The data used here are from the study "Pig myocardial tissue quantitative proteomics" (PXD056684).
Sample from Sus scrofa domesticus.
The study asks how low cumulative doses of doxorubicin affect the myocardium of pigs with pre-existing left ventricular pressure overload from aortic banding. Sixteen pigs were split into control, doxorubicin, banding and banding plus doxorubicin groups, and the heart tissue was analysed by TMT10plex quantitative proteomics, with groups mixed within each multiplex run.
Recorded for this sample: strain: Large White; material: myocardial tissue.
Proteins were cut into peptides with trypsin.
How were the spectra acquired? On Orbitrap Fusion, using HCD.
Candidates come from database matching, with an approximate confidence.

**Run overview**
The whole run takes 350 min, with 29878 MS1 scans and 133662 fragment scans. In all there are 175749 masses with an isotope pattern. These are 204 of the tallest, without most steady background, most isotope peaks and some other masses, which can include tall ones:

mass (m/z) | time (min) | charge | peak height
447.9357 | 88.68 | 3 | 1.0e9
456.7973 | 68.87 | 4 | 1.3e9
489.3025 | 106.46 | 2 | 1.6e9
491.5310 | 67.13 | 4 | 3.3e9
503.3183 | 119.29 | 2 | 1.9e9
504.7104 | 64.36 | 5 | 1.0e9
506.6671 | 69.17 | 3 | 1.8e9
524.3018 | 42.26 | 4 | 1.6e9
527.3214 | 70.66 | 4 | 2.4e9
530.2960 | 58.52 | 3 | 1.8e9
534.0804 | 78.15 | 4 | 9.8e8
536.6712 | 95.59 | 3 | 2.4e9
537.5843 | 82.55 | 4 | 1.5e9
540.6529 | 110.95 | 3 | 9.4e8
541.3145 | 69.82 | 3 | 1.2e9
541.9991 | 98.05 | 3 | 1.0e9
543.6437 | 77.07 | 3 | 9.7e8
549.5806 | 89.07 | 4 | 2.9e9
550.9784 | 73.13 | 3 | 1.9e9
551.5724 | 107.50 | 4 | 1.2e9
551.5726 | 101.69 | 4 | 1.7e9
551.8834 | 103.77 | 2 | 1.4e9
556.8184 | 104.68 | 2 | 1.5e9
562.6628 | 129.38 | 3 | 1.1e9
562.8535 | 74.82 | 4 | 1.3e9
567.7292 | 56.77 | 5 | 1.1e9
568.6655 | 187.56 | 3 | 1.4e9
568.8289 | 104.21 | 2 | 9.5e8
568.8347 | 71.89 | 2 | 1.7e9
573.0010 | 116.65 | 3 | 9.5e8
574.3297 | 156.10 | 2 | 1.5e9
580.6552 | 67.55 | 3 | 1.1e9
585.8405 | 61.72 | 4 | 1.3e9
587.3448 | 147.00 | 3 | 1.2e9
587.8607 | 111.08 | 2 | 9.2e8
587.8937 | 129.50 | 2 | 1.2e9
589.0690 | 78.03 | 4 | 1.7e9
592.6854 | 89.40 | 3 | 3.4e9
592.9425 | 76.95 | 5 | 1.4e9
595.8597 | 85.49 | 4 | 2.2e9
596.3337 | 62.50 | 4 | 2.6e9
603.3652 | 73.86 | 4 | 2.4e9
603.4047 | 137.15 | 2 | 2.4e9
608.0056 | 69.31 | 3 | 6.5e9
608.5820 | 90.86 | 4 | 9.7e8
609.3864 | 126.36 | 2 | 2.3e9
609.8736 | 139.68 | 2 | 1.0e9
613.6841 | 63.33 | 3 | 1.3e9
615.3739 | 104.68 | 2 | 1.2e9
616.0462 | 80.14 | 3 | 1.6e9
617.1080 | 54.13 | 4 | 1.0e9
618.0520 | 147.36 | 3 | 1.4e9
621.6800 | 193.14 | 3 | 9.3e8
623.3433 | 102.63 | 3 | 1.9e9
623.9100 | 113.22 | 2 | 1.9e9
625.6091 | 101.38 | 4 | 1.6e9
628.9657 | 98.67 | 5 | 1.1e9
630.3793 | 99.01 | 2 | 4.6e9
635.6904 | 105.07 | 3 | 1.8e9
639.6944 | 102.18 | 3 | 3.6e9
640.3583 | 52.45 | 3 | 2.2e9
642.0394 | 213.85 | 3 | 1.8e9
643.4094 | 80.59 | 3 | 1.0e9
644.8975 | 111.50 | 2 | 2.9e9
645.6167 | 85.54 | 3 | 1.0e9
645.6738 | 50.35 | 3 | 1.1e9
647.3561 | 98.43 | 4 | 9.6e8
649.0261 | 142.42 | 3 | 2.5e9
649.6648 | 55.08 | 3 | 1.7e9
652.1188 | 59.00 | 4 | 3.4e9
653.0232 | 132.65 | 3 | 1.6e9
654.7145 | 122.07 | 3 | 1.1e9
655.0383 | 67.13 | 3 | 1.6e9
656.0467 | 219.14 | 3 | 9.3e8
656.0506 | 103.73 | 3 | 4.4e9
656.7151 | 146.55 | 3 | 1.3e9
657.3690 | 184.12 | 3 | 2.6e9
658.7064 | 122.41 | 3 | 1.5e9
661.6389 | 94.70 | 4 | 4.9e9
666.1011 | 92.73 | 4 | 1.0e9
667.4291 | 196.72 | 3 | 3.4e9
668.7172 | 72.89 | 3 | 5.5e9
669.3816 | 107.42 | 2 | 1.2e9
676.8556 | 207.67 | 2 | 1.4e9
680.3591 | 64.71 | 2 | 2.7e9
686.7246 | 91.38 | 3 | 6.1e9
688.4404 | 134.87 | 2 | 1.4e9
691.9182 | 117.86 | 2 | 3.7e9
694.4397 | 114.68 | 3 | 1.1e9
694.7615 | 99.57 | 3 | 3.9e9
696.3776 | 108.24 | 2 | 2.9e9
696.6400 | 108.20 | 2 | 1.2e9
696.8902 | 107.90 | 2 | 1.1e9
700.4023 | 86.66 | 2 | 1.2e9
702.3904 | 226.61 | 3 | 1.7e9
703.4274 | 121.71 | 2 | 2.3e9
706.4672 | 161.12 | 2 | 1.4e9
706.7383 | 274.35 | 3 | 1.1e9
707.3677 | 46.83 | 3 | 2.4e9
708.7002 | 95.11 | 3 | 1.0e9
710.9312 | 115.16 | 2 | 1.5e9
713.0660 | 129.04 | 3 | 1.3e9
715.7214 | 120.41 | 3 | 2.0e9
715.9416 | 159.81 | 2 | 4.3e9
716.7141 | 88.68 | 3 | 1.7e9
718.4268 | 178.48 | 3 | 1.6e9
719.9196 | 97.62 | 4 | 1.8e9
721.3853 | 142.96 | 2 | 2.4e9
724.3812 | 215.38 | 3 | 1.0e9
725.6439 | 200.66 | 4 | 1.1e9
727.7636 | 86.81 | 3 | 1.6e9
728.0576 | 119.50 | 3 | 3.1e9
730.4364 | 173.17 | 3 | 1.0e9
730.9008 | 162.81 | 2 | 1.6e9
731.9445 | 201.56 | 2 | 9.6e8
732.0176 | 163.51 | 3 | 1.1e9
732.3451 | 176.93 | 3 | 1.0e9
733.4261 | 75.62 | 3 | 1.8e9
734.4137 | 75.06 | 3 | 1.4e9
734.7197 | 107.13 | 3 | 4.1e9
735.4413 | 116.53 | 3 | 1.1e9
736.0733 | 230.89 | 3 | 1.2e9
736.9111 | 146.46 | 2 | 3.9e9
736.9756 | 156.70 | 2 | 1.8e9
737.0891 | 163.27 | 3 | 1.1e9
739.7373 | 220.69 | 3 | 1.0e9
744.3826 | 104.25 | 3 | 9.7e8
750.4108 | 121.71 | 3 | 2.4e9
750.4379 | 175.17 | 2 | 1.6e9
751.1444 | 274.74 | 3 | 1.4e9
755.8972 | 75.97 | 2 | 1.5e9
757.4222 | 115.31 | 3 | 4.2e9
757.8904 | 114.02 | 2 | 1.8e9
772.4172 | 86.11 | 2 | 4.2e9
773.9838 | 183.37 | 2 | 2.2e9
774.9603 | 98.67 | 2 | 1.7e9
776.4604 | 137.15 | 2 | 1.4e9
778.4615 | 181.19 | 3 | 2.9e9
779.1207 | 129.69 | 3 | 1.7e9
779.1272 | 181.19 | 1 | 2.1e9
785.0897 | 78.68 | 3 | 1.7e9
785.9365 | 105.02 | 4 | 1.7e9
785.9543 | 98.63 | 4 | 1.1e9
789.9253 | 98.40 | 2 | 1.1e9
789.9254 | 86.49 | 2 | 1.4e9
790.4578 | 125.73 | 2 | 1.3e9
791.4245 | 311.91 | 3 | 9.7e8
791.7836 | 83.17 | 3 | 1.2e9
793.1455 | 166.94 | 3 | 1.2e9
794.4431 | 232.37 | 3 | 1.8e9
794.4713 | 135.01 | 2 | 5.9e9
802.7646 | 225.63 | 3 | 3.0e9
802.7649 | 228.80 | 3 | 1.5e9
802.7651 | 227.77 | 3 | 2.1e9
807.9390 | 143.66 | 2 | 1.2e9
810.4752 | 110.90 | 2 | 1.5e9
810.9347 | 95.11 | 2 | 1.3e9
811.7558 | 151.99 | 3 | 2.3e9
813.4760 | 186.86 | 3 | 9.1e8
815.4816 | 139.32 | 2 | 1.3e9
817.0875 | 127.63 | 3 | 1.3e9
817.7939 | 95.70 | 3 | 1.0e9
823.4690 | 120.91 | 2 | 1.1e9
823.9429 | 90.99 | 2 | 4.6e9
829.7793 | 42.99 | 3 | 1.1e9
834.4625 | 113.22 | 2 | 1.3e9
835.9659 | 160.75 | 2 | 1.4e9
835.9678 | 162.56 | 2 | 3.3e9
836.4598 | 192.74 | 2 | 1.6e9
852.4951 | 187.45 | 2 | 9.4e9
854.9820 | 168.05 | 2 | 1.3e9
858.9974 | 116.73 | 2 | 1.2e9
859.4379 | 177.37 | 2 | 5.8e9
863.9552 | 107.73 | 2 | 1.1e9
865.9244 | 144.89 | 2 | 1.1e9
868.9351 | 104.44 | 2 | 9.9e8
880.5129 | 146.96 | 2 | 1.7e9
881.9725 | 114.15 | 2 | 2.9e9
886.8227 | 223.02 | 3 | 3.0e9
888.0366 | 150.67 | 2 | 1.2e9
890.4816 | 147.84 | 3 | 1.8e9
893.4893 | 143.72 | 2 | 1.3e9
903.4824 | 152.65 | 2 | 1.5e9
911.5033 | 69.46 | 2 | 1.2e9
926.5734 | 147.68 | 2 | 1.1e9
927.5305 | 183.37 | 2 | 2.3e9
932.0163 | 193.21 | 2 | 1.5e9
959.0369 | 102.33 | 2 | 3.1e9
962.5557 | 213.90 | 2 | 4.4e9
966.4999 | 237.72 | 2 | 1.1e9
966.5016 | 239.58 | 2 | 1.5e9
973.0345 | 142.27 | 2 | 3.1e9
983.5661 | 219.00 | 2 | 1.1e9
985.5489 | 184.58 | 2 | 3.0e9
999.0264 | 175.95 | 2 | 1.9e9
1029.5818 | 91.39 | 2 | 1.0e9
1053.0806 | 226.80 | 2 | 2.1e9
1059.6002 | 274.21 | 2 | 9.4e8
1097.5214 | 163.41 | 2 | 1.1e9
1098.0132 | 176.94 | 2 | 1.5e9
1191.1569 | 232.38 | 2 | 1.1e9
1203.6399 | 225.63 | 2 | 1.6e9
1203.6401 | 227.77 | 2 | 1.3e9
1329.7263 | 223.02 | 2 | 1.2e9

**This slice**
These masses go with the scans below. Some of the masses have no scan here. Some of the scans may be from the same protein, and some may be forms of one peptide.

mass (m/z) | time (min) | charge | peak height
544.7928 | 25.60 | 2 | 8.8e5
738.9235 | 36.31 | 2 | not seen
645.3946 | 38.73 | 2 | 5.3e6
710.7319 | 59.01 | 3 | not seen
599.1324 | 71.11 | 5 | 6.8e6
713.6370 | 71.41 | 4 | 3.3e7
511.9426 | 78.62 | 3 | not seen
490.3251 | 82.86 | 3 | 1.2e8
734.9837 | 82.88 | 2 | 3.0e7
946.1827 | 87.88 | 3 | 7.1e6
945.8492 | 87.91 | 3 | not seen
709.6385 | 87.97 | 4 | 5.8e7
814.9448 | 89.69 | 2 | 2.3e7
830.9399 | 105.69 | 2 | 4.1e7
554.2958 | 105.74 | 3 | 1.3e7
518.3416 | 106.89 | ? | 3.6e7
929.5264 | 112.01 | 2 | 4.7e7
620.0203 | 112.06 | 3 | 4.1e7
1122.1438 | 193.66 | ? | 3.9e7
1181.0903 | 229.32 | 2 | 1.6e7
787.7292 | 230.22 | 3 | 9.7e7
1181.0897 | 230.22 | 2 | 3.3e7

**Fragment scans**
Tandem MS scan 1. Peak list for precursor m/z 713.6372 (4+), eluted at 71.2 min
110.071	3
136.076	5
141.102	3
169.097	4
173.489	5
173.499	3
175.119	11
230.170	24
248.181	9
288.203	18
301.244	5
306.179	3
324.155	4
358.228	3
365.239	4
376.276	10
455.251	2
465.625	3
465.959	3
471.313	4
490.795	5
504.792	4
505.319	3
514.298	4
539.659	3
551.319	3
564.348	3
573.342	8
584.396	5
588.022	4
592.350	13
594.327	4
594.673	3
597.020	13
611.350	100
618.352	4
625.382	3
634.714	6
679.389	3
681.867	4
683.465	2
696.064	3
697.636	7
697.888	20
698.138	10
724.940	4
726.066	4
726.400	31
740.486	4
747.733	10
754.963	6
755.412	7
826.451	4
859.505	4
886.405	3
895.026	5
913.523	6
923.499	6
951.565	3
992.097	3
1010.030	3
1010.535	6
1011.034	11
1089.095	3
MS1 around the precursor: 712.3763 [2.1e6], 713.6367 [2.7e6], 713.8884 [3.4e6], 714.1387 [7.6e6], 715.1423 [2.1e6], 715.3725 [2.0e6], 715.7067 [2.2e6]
Fragment annotation:
175.119  y1
288.203  y2
514.298  y4
611.350  y5
306.179  y5 2+
886.405  y7
504.792  b4 2+
594.673  b9 3+
618.352  b10 3+
747.733  b13 3+
594.327  y5-NH3
365.239  a1
697.636  precursor-CH4SO 4+
324.155  internal PPE
136.076  Imm-Y
230.170  whole tag
697.888  precursor-CH4SO 4+ 13C
698.138  precursor-CH4SO 4+ 13C2
Shortlist:
1. (tmt)-YK(tmt)EEM(ox)K(tmt)PATAIC(cam)DPPELR (highly likely)

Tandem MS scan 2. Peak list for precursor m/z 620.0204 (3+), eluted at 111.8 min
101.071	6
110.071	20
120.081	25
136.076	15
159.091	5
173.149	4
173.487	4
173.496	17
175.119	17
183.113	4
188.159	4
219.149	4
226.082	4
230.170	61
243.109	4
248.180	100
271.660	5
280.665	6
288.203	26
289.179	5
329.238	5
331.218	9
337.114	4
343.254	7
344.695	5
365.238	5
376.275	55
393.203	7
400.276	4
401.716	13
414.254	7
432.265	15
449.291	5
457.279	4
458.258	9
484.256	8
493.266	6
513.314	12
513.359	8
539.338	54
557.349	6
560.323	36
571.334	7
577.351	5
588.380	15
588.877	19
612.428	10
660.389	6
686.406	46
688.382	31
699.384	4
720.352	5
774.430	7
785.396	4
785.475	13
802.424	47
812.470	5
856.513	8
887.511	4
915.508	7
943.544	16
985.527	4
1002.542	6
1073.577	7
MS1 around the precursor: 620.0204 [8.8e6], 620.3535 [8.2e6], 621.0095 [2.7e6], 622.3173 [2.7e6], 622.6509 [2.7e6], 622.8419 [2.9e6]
Fragment annotation:
376.275  y1
539.338  y2
686.406  y3
785.475  y4
856.513  y5
943.544  y6
331.218  b1
432.265  b2
560.323  b3
688.382  b4
802.424  b5
915.508  b6
1002.542  b7
1073.577  b8
414.254  b2-H2O
785.396  b5-NH3
660.389  a4
774.430  a5
887.511  a6
243.109  internal QN
101.071  Imm-Q
120.081  Imm-F
136.076  Imm-Y
230.170  whole tag
Shortlist:
1. (tmt)-TTQQNISAVFYK(tmt) (almost certain)

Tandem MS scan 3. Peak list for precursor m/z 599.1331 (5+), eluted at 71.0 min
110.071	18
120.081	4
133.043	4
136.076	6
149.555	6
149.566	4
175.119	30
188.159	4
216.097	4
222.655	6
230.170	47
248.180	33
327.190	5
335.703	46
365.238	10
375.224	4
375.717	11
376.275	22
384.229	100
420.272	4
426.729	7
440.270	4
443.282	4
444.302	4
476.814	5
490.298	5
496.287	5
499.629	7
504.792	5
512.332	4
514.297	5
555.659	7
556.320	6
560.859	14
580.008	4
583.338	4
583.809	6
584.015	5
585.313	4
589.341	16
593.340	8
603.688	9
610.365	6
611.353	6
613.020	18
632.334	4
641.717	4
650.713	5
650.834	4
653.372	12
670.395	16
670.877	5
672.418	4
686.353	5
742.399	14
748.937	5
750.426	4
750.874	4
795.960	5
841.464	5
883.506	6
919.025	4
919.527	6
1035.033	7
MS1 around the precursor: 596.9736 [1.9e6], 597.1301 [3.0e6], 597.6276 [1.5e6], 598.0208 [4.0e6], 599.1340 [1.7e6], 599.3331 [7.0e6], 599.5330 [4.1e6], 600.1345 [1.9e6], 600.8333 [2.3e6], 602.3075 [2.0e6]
Fragment annotation:
175.119  y1
444.302  y3
222.655  y3 2+
670.395  y5
335.703  y5 2+
384.229  y6 2+
440.270  b3 2+
504.792  b4 2+
748.937  b6 2+
499.629  b6 3+
555.659  b8 3+
883.506  b9 2+
589.341  b9 3+
919.025  b10 2+
613.020  b10 3+
650.713  b11 3+
742.399  b13 3+
556.320  y4-NH3
653.372  y5-NH3
327.190  y5-NH3 2+
750.426  y6-NH3
375.224  y6-H2O 2+
375.717  y6-NH3 2+
365.238  a1
496.287  internal PELR
593.340  internal PPELR
133.043  Imm-C(cam)
136.076  Imm-Y
230.170  whole tag
919.527  b10 2+ 13C
Shortlist:
1. (tmt)-YK(tmt)EEMK(tmt)PATAIC(cam)DPPELRR (almost certain)

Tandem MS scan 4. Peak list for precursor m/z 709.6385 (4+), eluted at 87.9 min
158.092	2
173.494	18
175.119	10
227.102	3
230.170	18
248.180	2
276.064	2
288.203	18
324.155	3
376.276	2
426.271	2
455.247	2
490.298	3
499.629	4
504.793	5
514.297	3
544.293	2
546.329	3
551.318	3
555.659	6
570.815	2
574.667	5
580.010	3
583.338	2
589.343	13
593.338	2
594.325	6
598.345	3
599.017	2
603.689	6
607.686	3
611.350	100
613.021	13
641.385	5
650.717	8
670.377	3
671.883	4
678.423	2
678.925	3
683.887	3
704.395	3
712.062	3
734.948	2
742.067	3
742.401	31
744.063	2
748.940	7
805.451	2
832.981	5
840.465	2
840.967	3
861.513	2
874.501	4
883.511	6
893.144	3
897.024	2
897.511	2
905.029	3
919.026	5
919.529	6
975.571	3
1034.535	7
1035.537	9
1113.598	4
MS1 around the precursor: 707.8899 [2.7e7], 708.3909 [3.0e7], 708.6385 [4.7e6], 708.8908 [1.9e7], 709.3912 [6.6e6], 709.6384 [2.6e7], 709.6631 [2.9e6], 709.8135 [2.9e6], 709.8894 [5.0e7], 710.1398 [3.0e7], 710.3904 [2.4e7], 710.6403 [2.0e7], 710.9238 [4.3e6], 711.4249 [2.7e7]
Against scan 1, the neutral mass is about 15.99 Da lighter. Recurring here: that scan's b4 2+, y1, y2, y4 and y5. Moved by the same mass, divided by the ion's charge: scan 1's b9 3+ to 589.343, b10 3+ to 613.021, b13 3+ to 742.401.
Fragment annotation:
175.119  y1
288.203  y2
514.297  y4
611.350  y5
504.793  b4 2+
748.940  b6 2+
499.629  b6 3+
832.981  b8 2+
555.659  b8 3+
883.511  b9 2+
589.343  b9 3+
919.026  b10 2+
613.021  b10 3+
975.571  b11 2+
650.717  b11 3+
742.401  b13 3+
158.092  y1-NH3
593.338  y5-H2O
594.325  y5-NH3
874.501  b9-H2O 2+
227.102  internal PE
276.064  internal C(cam)D
324.155  internal PPE
230.170  whole tag
919.529  b10 2+ 13C
Shortlist:
1. (tmt)-YK(tmt)EEMK(tmt)PATAIC(cam)DPPELR (almost certain)

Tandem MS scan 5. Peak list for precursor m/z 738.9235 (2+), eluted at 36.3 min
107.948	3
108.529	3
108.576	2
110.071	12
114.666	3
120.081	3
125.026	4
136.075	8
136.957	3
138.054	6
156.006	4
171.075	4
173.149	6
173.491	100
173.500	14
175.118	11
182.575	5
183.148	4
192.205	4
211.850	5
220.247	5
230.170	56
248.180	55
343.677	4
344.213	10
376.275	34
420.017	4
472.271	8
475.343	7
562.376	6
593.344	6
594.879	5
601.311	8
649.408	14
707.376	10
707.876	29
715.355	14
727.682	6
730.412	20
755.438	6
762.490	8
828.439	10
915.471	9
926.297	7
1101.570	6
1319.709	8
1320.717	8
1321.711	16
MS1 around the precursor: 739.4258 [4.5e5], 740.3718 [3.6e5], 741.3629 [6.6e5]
Fragment annotation:
376.275  y1
475.343  y2
562.376  y3
649.408  y4
762.490  y5
344.213  b1
472.271  b2
601.311  b3
715.355  b4
828.439  b5
915.471  b6
1101.570  b8
730.412  precursor-NH3 2+
230.170  whole tag
Shortlist:
1. (tmt)-NQENISSVK(tmt) (almost certain)

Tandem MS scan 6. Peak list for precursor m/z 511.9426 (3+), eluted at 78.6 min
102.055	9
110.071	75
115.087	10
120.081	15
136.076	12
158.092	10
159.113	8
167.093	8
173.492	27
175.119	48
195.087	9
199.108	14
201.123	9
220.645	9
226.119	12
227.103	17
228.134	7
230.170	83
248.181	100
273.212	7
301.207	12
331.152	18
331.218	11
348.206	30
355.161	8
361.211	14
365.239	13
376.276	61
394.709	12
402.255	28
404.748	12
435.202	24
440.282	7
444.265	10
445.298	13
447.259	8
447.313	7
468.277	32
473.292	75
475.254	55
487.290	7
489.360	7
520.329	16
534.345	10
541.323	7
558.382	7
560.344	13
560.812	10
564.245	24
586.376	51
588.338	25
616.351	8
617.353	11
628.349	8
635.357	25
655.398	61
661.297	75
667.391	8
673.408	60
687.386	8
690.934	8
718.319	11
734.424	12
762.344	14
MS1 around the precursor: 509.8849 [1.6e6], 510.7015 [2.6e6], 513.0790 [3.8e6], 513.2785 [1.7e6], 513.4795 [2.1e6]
Fragment annotation:
175.119  y1
435.202  y3
564.245  y4
661.297  y5
331.152  y5 2+
762.344  y6
301.207  b1
402.255  b2
473.292  b3
586.376  b4
673.408  b5
158.092  y1-NH3
655.398  b5-H2O
273.212  a1
445.298  a3
558.382  a4
102.055  Imm-E
230.170  whole tag
Shortlist:
1. (tmt)-ATALSVTPEMER (almost certain)

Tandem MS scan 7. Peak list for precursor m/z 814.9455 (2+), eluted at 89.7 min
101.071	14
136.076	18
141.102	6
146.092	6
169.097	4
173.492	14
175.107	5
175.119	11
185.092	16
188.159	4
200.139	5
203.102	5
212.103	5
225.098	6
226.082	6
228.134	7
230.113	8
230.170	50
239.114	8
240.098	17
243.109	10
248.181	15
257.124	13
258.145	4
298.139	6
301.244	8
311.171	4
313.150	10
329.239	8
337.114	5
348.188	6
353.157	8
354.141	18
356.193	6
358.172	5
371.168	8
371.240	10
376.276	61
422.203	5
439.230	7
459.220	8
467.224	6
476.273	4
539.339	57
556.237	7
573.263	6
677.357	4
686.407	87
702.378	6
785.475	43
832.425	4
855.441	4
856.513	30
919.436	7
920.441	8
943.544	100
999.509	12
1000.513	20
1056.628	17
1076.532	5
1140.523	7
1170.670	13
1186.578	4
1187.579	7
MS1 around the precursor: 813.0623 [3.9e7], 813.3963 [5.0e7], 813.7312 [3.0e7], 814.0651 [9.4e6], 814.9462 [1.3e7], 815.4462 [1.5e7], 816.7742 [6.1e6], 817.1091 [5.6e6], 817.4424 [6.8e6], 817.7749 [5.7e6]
Compared with scan 2, the neutral mass is about 229.16 Da lighter. Shared peaks include that scan's y1, y2, y3, y4, y5 and y6. Moved by the same mass: scan 2's b2 to 203.102, b4 to 459.220, b5 to 573.263.
Fragment annotation:
376.276  y1
539.339  y2
686.407  y3
785.475  y4
856.513  y5
943.544  y6
1056.628  y7
1170.670  y8
203.102  b2
459.220  b4
573.263  b5
185.092  b2-H2O
313.150  b3-H2O
556.237  b5-NH3
175.107  a2
200.139  internal NI-CO
212.103  internal TQ-H2O
228.134  internal NI
230.113  internal TQ
243.109  internal QN
257.124  internal QQ
258.145  internal SAV
356.193  internal QNI
358.172  internal TQQ
371.168  internal QQN
101.071  Imm-Q
136.076  Imm-Y
230.170  whole tag
Shortlist:
1. TTQQNISAVFYK(tmt) (almost certain)

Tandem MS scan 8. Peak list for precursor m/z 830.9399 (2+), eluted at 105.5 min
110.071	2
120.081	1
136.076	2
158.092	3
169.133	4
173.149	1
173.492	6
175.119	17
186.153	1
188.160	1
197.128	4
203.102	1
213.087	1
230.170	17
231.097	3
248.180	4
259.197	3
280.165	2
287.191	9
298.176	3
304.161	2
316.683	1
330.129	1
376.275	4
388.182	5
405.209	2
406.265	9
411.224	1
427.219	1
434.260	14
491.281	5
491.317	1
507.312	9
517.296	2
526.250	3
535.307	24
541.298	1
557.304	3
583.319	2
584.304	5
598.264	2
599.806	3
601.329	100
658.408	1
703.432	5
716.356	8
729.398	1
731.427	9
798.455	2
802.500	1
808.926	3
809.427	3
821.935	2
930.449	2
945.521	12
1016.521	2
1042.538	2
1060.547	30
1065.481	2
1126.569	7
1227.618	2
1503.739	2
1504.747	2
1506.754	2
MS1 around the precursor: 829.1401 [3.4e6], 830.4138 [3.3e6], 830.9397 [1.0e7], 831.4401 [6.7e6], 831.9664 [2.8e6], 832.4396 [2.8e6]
Fragment annotation:
175.119  y1
304.161  y2
405.209  y3
601.329  y5
716.356  y6
930.449  y8
1126.569  y10
1227.618  y11
287.191  b1
434.260  b2
535.307  b3
731.427  b5
945.521  b7
1060.547  b8
158.092  y1-NH3
388.182  y3-NH3
583.319  y5-H2O
584.304  y5-NH3
517.296  b3-H2O
1042.538  b8-H2O
259.197  a1
406.265  a2
507.312  a3
703.432  a5
821.935  precursor-H2O 2+
169.133  internal PV-CO
197.128  internal PV
203.102  internal TE-CO
213.087  internal DP
231.097  internal TE
280.165  internal TPV-H2O
298.176  internal TPV
330.129  internal VDD
411.224  internal PVVD
427.219  internal PVTE
526.250  internal PVVDD
120.081  Imm-F
230.170  whole tag
Shortlist:
1. (tmt)-GFTPVVDDPVTER (almost certain)

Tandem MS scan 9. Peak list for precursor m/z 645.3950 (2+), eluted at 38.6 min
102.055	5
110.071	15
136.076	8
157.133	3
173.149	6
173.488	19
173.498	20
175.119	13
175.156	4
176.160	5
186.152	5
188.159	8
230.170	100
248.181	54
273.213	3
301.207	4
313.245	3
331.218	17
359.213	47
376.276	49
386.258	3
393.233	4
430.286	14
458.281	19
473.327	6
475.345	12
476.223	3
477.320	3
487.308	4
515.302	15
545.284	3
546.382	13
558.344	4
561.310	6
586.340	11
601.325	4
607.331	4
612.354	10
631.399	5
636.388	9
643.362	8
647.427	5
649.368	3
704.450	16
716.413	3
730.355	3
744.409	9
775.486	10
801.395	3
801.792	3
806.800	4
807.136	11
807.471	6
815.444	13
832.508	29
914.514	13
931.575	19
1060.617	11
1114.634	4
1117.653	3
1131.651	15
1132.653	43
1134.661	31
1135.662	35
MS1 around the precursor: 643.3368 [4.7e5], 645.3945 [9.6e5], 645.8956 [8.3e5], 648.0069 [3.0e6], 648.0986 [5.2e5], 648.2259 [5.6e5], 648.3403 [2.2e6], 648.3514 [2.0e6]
Fragment annotation:
376.276  y1
475.345  y2
546.382  y3
647.427  y4
704.450  y5
775.486  y6
832.508  y7
931.575  y8
359.213  b1
458.281  b2
515.302  b3
586.340  b4
643.362  b5
744.409  b6
815.444  b7
914.514  b8
331.218  a1
430.286  a2
487.308  a3
558.344  a4
716.413  a6
636.388  precursor-H2O 2+
102.055  Imm-E
230.170  whole tag
Shortlist:
1. (tmt)-EVGAGTAVK(tmt) (almost certain)

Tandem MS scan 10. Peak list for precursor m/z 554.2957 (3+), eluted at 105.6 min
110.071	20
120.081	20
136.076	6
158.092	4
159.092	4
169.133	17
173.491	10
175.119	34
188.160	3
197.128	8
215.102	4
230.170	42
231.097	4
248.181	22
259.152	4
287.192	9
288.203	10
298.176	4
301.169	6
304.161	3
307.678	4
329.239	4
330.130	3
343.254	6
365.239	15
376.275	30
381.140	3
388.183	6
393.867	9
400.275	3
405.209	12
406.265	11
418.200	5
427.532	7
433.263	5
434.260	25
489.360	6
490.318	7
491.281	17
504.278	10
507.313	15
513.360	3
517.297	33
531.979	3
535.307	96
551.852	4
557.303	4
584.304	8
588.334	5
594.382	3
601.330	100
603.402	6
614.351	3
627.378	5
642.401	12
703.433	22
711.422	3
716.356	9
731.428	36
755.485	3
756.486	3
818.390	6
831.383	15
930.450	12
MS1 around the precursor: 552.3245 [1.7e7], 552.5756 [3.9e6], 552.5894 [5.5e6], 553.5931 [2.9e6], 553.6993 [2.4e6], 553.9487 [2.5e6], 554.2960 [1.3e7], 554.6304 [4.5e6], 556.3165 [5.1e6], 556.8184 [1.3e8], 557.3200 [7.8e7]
Same neutral mass as scan 8, at another charge and at about the same time. Shared peaks include that scan's b3, b5, y1, y2, y3, y5, y6 and y8.
Fragment annotation:
175.119  y1
304.161  y2
405.209  y3
504.278  y4
601.330  y5
301.169  y5 2+
716.356  y6
831.383  y7
930.450  y8
287.192  b1
434.260  b2
535.307  b3
731.428  b5
158.092  y1-NH3
388.183  y3-NH3
584.304  y5-NH3
517.297  b3-H2O
614.351  b4-H2O
406.265  a2
507.313  a3
703.433  a5
169.133  internal PV-CO
197.128  internal PV
215.102  internal VD
231.097  internal TE
298.176  internal TPV
330.130  internal VDD
120.081  Imm-F
230.170  whole tag
Shortlist:
1. (tmt)-GFTPVVDDPVTER (almost certain)

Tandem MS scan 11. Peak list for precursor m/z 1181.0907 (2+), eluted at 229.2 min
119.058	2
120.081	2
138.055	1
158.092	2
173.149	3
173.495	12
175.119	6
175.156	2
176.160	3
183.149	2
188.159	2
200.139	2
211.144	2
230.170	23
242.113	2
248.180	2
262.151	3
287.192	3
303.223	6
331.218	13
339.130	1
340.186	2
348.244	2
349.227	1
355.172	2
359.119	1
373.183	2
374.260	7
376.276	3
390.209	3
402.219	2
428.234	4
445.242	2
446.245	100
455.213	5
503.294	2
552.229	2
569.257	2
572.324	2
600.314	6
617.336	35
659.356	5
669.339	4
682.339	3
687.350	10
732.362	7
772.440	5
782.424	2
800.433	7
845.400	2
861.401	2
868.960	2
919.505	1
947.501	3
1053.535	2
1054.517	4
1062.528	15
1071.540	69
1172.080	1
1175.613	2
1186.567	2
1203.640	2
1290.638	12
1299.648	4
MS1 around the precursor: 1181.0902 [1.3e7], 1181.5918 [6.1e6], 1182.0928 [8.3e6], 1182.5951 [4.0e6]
Fragment annotation:
175.119  y1
262.151  y2
390.209  y3
503.294  y4
617.336  y5
732.362  y6
861.401  y7
1071.540  y9
1186.567  y10
1299.648  y11
331.218  b1
446.245  b2
600.314  b4
687.350  b5
800.433  b6
947.501  b7
1062.528  b8
1175.613  b9
1290.638  b10
158.092  y1-NH3
373.183  y3-NH3
1053.535  y9-H2O
1054.517  y9-NH3
428.234  b2-H2O
669.339  b5-H2O
782.424  b6-H2O
303.223  a1
572.324  a4
659.356  a5
772.440  a6
919.505  a7
1172.080  precursor-H2O 2+
183.149  internal PL-CO
211.144  internal PL
242.113  internal PGS
340.186  internal PLE
359.119  internal EDN
455.213  internal DPLE
569.257  internal PLEDN
682.339  internal PLEDNI
120.081  Imm-F
230.170  whole tag
Shortlist:
1. (tmt)-TDPGSIFDIDPLEDNIQSR (almost certain)

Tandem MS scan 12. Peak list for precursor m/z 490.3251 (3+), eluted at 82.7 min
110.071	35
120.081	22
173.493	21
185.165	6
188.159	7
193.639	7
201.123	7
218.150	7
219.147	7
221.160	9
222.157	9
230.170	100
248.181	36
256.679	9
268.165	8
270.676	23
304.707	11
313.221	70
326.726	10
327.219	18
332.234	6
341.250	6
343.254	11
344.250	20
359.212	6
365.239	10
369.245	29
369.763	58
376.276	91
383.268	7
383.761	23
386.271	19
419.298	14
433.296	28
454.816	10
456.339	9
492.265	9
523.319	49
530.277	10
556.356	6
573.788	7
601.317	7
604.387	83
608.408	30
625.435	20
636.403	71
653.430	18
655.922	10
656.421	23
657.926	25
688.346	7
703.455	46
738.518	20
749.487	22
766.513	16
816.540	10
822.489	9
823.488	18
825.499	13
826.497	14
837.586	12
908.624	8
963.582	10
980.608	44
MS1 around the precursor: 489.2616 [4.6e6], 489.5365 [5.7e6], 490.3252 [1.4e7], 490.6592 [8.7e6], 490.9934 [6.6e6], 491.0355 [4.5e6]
Fragment annotation:
376.276  y1
604.387  y3
703.455  y4
816.540  y5
386.271  b1
193.639  b1 2+
270.676  b3 2+
653.430  b4
327.219  b4 2+
766.513  b5
383.761  b5 2+
433.296  b6 2+
980.608  b7
523.319  b3-NH3
636.403  b4-NH3
749.487  b5-NH3
963.582  b7-NH3
625.435  a4
738.518  a5
268.165  internal PGI
383.268  internal GIIV
230.170  whole tag
Shortlist:
1. (tmt)-RPGIIVDLK(tmt) (almost certain)

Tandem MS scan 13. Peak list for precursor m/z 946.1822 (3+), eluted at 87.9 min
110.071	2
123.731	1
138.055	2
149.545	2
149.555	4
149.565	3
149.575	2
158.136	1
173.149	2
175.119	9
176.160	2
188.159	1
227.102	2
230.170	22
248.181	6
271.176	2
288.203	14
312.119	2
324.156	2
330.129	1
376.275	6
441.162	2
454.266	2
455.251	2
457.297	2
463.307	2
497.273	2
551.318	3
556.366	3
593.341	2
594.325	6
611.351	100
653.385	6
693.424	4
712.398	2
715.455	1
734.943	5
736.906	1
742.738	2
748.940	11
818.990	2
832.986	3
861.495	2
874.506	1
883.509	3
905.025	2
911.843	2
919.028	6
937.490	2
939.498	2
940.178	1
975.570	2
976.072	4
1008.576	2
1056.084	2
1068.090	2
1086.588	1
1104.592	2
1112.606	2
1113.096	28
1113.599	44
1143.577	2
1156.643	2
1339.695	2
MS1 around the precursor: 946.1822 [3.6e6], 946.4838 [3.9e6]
Fragment annotation:
175.119  y1
288.203  y2
611.351  y5
1008.576  b4
748.940  b6 2+
832.986  b8 2+
883.509  b9 2+
919.028  b10 2+
975.570  b11 2+
1113.096  b13 2+
271.176  y2-NH3
497.273  y4-NH3
593.341  y5-H2O
594.325  y5-NH3
874.506  b9-H2O 2+
1104.592  b13-NH3 2+
940.178  precursor-NH3 3+
227.102  internal PE
324.156  internal PPE
454.266  internal PATAI
230.170  whole tag
976.072  b11 2+ 13C
1113.599  b13 2+ 13C
Shortlist:
1. (tmt)-YK(tmt)EEMK(tmt)PATAIC(cam)DPPELR with an M+1 precursor (almost certain)

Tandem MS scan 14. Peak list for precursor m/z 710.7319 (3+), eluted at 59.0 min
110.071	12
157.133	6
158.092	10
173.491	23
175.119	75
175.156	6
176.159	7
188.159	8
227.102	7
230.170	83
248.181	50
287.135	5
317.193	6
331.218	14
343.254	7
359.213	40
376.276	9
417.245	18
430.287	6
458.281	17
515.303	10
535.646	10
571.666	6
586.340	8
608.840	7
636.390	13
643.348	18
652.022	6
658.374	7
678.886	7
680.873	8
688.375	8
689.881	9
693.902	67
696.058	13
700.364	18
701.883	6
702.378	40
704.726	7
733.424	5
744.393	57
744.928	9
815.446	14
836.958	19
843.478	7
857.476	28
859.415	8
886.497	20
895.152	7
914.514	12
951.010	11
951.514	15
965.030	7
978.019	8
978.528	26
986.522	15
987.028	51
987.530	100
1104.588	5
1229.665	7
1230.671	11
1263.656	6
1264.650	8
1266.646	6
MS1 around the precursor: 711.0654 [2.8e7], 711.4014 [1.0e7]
Against scan 9, the neutral mass is about 840.40 Da heavier. Shared peaks include that scan's b1, b2, b3, b4, b7 and b8.
Fragment annotation:
175.119  y1
417.245  y3
744.393  y6
859.415  y7
608.840  y8 2+
658.374  y9 2+
836.958  y14 2+
886.497  y15 2+
359.213  b1
458.281  b2
515.303  b3
586.340  b4
815.446  b7
914.514  b8
636.390  b9 2+
693.902  b10 2+
857.476  b13 2+
158.092  y1-NH3
287.135  y2-NH3
331.218  a1
430.287  a2
704.726  precursor-H2O 3+
227.102  internal PE
230.170  whole tag
Shortlist:
1. (tmt)-EVGAGTAVK(tmt)DTPEIER (almost certain)

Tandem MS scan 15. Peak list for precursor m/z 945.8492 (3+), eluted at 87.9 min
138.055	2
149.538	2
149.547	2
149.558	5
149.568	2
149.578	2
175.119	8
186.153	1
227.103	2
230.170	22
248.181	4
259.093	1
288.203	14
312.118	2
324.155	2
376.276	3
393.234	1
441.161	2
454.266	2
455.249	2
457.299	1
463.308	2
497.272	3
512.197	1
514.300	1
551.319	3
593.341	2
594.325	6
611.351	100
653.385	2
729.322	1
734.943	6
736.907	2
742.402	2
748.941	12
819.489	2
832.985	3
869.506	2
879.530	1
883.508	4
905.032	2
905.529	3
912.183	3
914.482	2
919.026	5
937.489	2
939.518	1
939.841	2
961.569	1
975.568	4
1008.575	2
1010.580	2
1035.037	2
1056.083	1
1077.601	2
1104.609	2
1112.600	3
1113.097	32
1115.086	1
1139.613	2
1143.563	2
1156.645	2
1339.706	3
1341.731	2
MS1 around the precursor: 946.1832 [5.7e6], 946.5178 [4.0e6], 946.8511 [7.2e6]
The same neutral mass as scan 4, in a different charge state and at about the same time. The peaks in common include scan 4's b8 2+, b9 2+, b10 2+, b11 2+, y1, y2, y4 and y5.
Fragment annotation:
175.119  y1
288.203  y2
514.300  y4
611.351  y5
914.482  y14 2+
393.234  b1
879.530  b3
1008.575  b4
1139.613  b5
748.941  b6 2+
832.985  b8 2+
883.508  b9 2+
919.026  b10 2+
975.568  b11 2+
1113.097  b13 2+
497.272  y4-NH3
593.341  y5-H2O
594.325  y5-NH3
939.841  precursor-H2O 3+
227.103  internal PE
259.093  internal EE
324.155  internal PPE
454.266  internal PATAI
230.170  whole tag
Shortlist:
1. (tmt)-YK(tmt)EEMK(tmt)PATAIC(cam)DPPELR (almost certain)

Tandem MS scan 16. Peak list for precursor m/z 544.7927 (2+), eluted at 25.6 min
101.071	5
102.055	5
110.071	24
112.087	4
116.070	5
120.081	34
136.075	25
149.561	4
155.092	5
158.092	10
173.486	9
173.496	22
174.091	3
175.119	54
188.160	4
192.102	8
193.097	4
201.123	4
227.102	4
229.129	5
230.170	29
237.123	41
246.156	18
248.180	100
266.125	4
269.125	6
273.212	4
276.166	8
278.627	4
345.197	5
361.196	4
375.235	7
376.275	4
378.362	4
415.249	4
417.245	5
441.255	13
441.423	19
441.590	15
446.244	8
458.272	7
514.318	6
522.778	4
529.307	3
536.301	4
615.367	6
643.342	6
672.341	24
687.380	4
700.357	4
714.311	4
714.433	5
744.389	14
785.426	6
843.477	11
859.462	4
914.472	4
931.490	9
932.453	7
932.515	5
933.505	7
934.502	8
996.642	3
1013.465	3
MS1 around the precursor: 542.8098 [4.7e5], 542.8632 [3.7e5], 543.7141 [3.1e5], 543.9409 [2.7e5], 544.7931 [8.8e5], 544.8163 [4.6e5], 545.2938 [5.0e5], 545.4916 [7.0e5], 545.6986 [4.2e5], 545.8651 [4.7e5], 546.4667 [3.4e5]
Compared with scan 14, the neutral mass is about 1041.60 Da lighter. Recurring here: that scan's y1, y3 and y6.
Fragment annotation:
175.119  y1
417.245  y3
643.342  y5
744.389  y6
345.197  b1
446.244  b2
672.341  b4
785.426  b5
914.472  b6
158.092  y1-NH3
102.055  Imm-E
112.087  Imm-R-NH3
230.170  whole tag
Shortlist:
1. (tmt)-DTPEIER (highly likely)
Probable second peptide in the scan: (tmt)-ANVTVEAR [z=2] - y2 246.156, b2 415.249, b3 514.318, b4 615.367, b5 714.433, b6 843.477

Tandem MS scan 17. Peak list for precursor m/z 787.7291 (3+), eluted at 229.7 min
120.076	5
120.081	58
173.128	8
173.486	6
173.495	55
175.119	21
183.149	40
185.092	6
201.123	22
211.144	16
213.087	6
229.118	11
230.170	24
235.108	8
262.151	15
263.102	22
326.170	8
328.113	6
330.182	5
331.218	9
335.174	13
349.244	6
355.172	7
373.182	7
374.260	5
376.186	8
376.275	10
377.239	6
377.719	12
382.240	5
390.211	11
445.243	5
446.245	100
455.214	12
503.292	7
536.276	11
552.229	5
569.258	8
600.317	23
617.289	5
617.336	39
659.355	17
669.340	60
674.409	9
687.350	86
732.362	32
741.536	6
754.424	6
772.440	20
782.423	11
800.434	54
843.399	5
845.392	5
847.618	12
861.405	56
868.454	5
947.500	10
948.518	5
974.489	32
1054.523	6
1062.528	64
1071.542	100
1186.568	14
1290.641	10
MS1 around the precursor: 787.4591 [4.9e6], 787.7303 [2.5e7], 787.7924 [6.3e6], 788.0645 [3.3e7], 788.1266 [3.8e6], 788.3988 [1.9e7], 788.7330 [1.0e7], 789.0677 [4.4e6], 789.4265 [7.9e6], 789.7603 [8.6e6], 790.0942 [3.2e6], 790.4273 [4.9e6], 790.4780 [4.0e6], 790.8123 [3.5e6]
Same neutral mass as scan 11, at another charge and at about the same time. Shared peaks include that scan's y2, y3, y4, y5, y6, y7, y9 and y10.
Fragment annotation:
175.119  y1
262.151  y2
390.211  y3
503.292  y4
617.336  y5
732.362  y6
861.405  y7
974.489  y8
1071.542  y9
536.276  y9 2+
1186.568  y10
331.218  b1
446.245  b2
600.317  b4
687.350  b5
800.434  b6
947.500  b7
1062.528  b8
1290.641  b10
373.182  y3-NH3
843.399  y7-H2O
1054.523  y9-NH3
669.340  b5-H2O
782.423  b6-H2O
659.355  a5
772.440  a6
173.128  internal SI-CO
183.149  internal PL-CO
185.092  internal DP-CO
201.123  internal SI
211.144  internal PL
213.087  internal DP
229.118  internal DI
235.108  internal FD-CO
263.102  internal FD
326.170  internal IDP
376.186  internal IFD
455.214  internal DPLE
569.258  internal PLEDN
617.289  internal PGSIFD
120.081  Imm-F
230.170  whole tag
Shortlist:
1. (tmt)-TDPGSIFDIDPLEDNIQSR (almost certain)

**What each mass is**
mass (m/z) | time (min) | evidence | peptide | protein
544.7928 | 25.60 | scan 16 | (tmt)-DTPEIER | Nebulette isoform 1 (A0A480EV78)
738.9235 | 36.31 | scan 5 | (tmt)-NQENISSVK(tmt) | Nebulette isoform 1 (A0A480EV78)
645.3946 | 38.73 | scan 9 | (tmt)-EVGAGTAVK(tmt) | Nebulette isoform 1 (A0A480EV78)
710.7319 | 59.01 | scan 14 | (tmt)-EVGAGTAVK(tmt)DTPEIER | Nebulette isoform 1 (A0A480EV78)
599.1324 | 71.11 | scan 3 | (tmt)-YK(tmt)EEMK(tmt)PATAIC(cam)DPPELRR | Nebulette isoform 1 (A0A480EV78)
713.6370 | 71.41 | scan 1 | (tmt)-YK(tmt)EEM(ox)K(tmt)PATAIC(cam)DPPELR | Nebulette isoform 1 (A0A480EV78)
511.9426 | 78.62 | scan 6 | (tmt)-ATALSVTPEMER | Nebulette isoform 1 (A0A480EV78)
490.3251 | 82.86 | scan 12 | (tmt)-RPGIIVDLK(tmt) | Nebulette isoform 1 (A0A480EV78)
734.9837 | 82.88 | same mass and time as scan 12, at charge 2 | (tmt)-RPGIIVDLK(tmt) | Nebulette isoform 1 (A0A480EV78)
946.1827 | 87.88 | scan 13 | (tmt)-YK(tmt)EEMK(tmt)PATAIC(cam)DPPELR with an M+1 precursor | Nebulette isoform 1 (A0A480EV78)
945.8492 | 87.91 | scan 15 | (tmt)-YK(tmt)EEMK(tmt)PATAIC(cam)DPPELR | Nebulette isoform 1 (A0A480EV78)
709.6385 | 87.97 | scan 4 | (tmt)-YK(tmt)EEMK(tmt)PATAIC(cam)DPPELR | Nebulette isoform 1 (A0A480EV78)
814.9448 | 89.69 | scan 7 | TTQQNISAVFYK(tmt) | Nebulette isoform 1 (A0A480EV78)
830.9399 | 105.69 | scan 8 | (tmt)-GFTPVVDDPVTER | Nebulette isoform 1 (A0A480EV78)
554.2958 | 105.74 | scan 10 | (tmt)-GFTPVVDDPVTER | Nebulette isoform 1 (A0A480EV78)
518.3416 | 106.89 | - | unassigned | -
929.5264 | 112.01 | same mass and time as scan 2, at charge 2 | (tmt)-TTQQNISAVFYK(tmt) | Nebulette isoform 1 (A0A480EV78)
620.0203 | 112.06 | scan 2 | (tmt)-TTQQNISAVFYK(tmt) | Nebulette isoform 1 (A0A480EV78)
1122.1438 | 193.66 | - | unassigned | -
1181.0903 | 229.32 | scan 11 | (tmt)-TDPGSIFDIDPLEDNIQSR | Nebulette isoform 1 (A0A480EV78)
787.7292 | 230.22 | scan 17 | (tmt)-TDPGSIFDIDPLEDNIQSR | Nebulette isoform 1 (A0A480EV78)
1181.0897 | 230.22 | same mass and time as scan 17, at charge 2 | (tmt)-TDPGSIFDIDPLEDNIQSR | Nebulette isoform 1 (A0A480EV78)

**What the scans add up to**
- Scans 1, 2, 3, 4, 5, 6, 7, 8, 9, 10, 11, 12, 13, 14, 15, 16 and 17: 11 peptides of Nebulette isoform 1 (A0A480EV78). These scans cover residues 584-595, 597-612, 625-643, 725-736, 740-748, 795-807, 833-841 and 845-863 of its 1013 residues.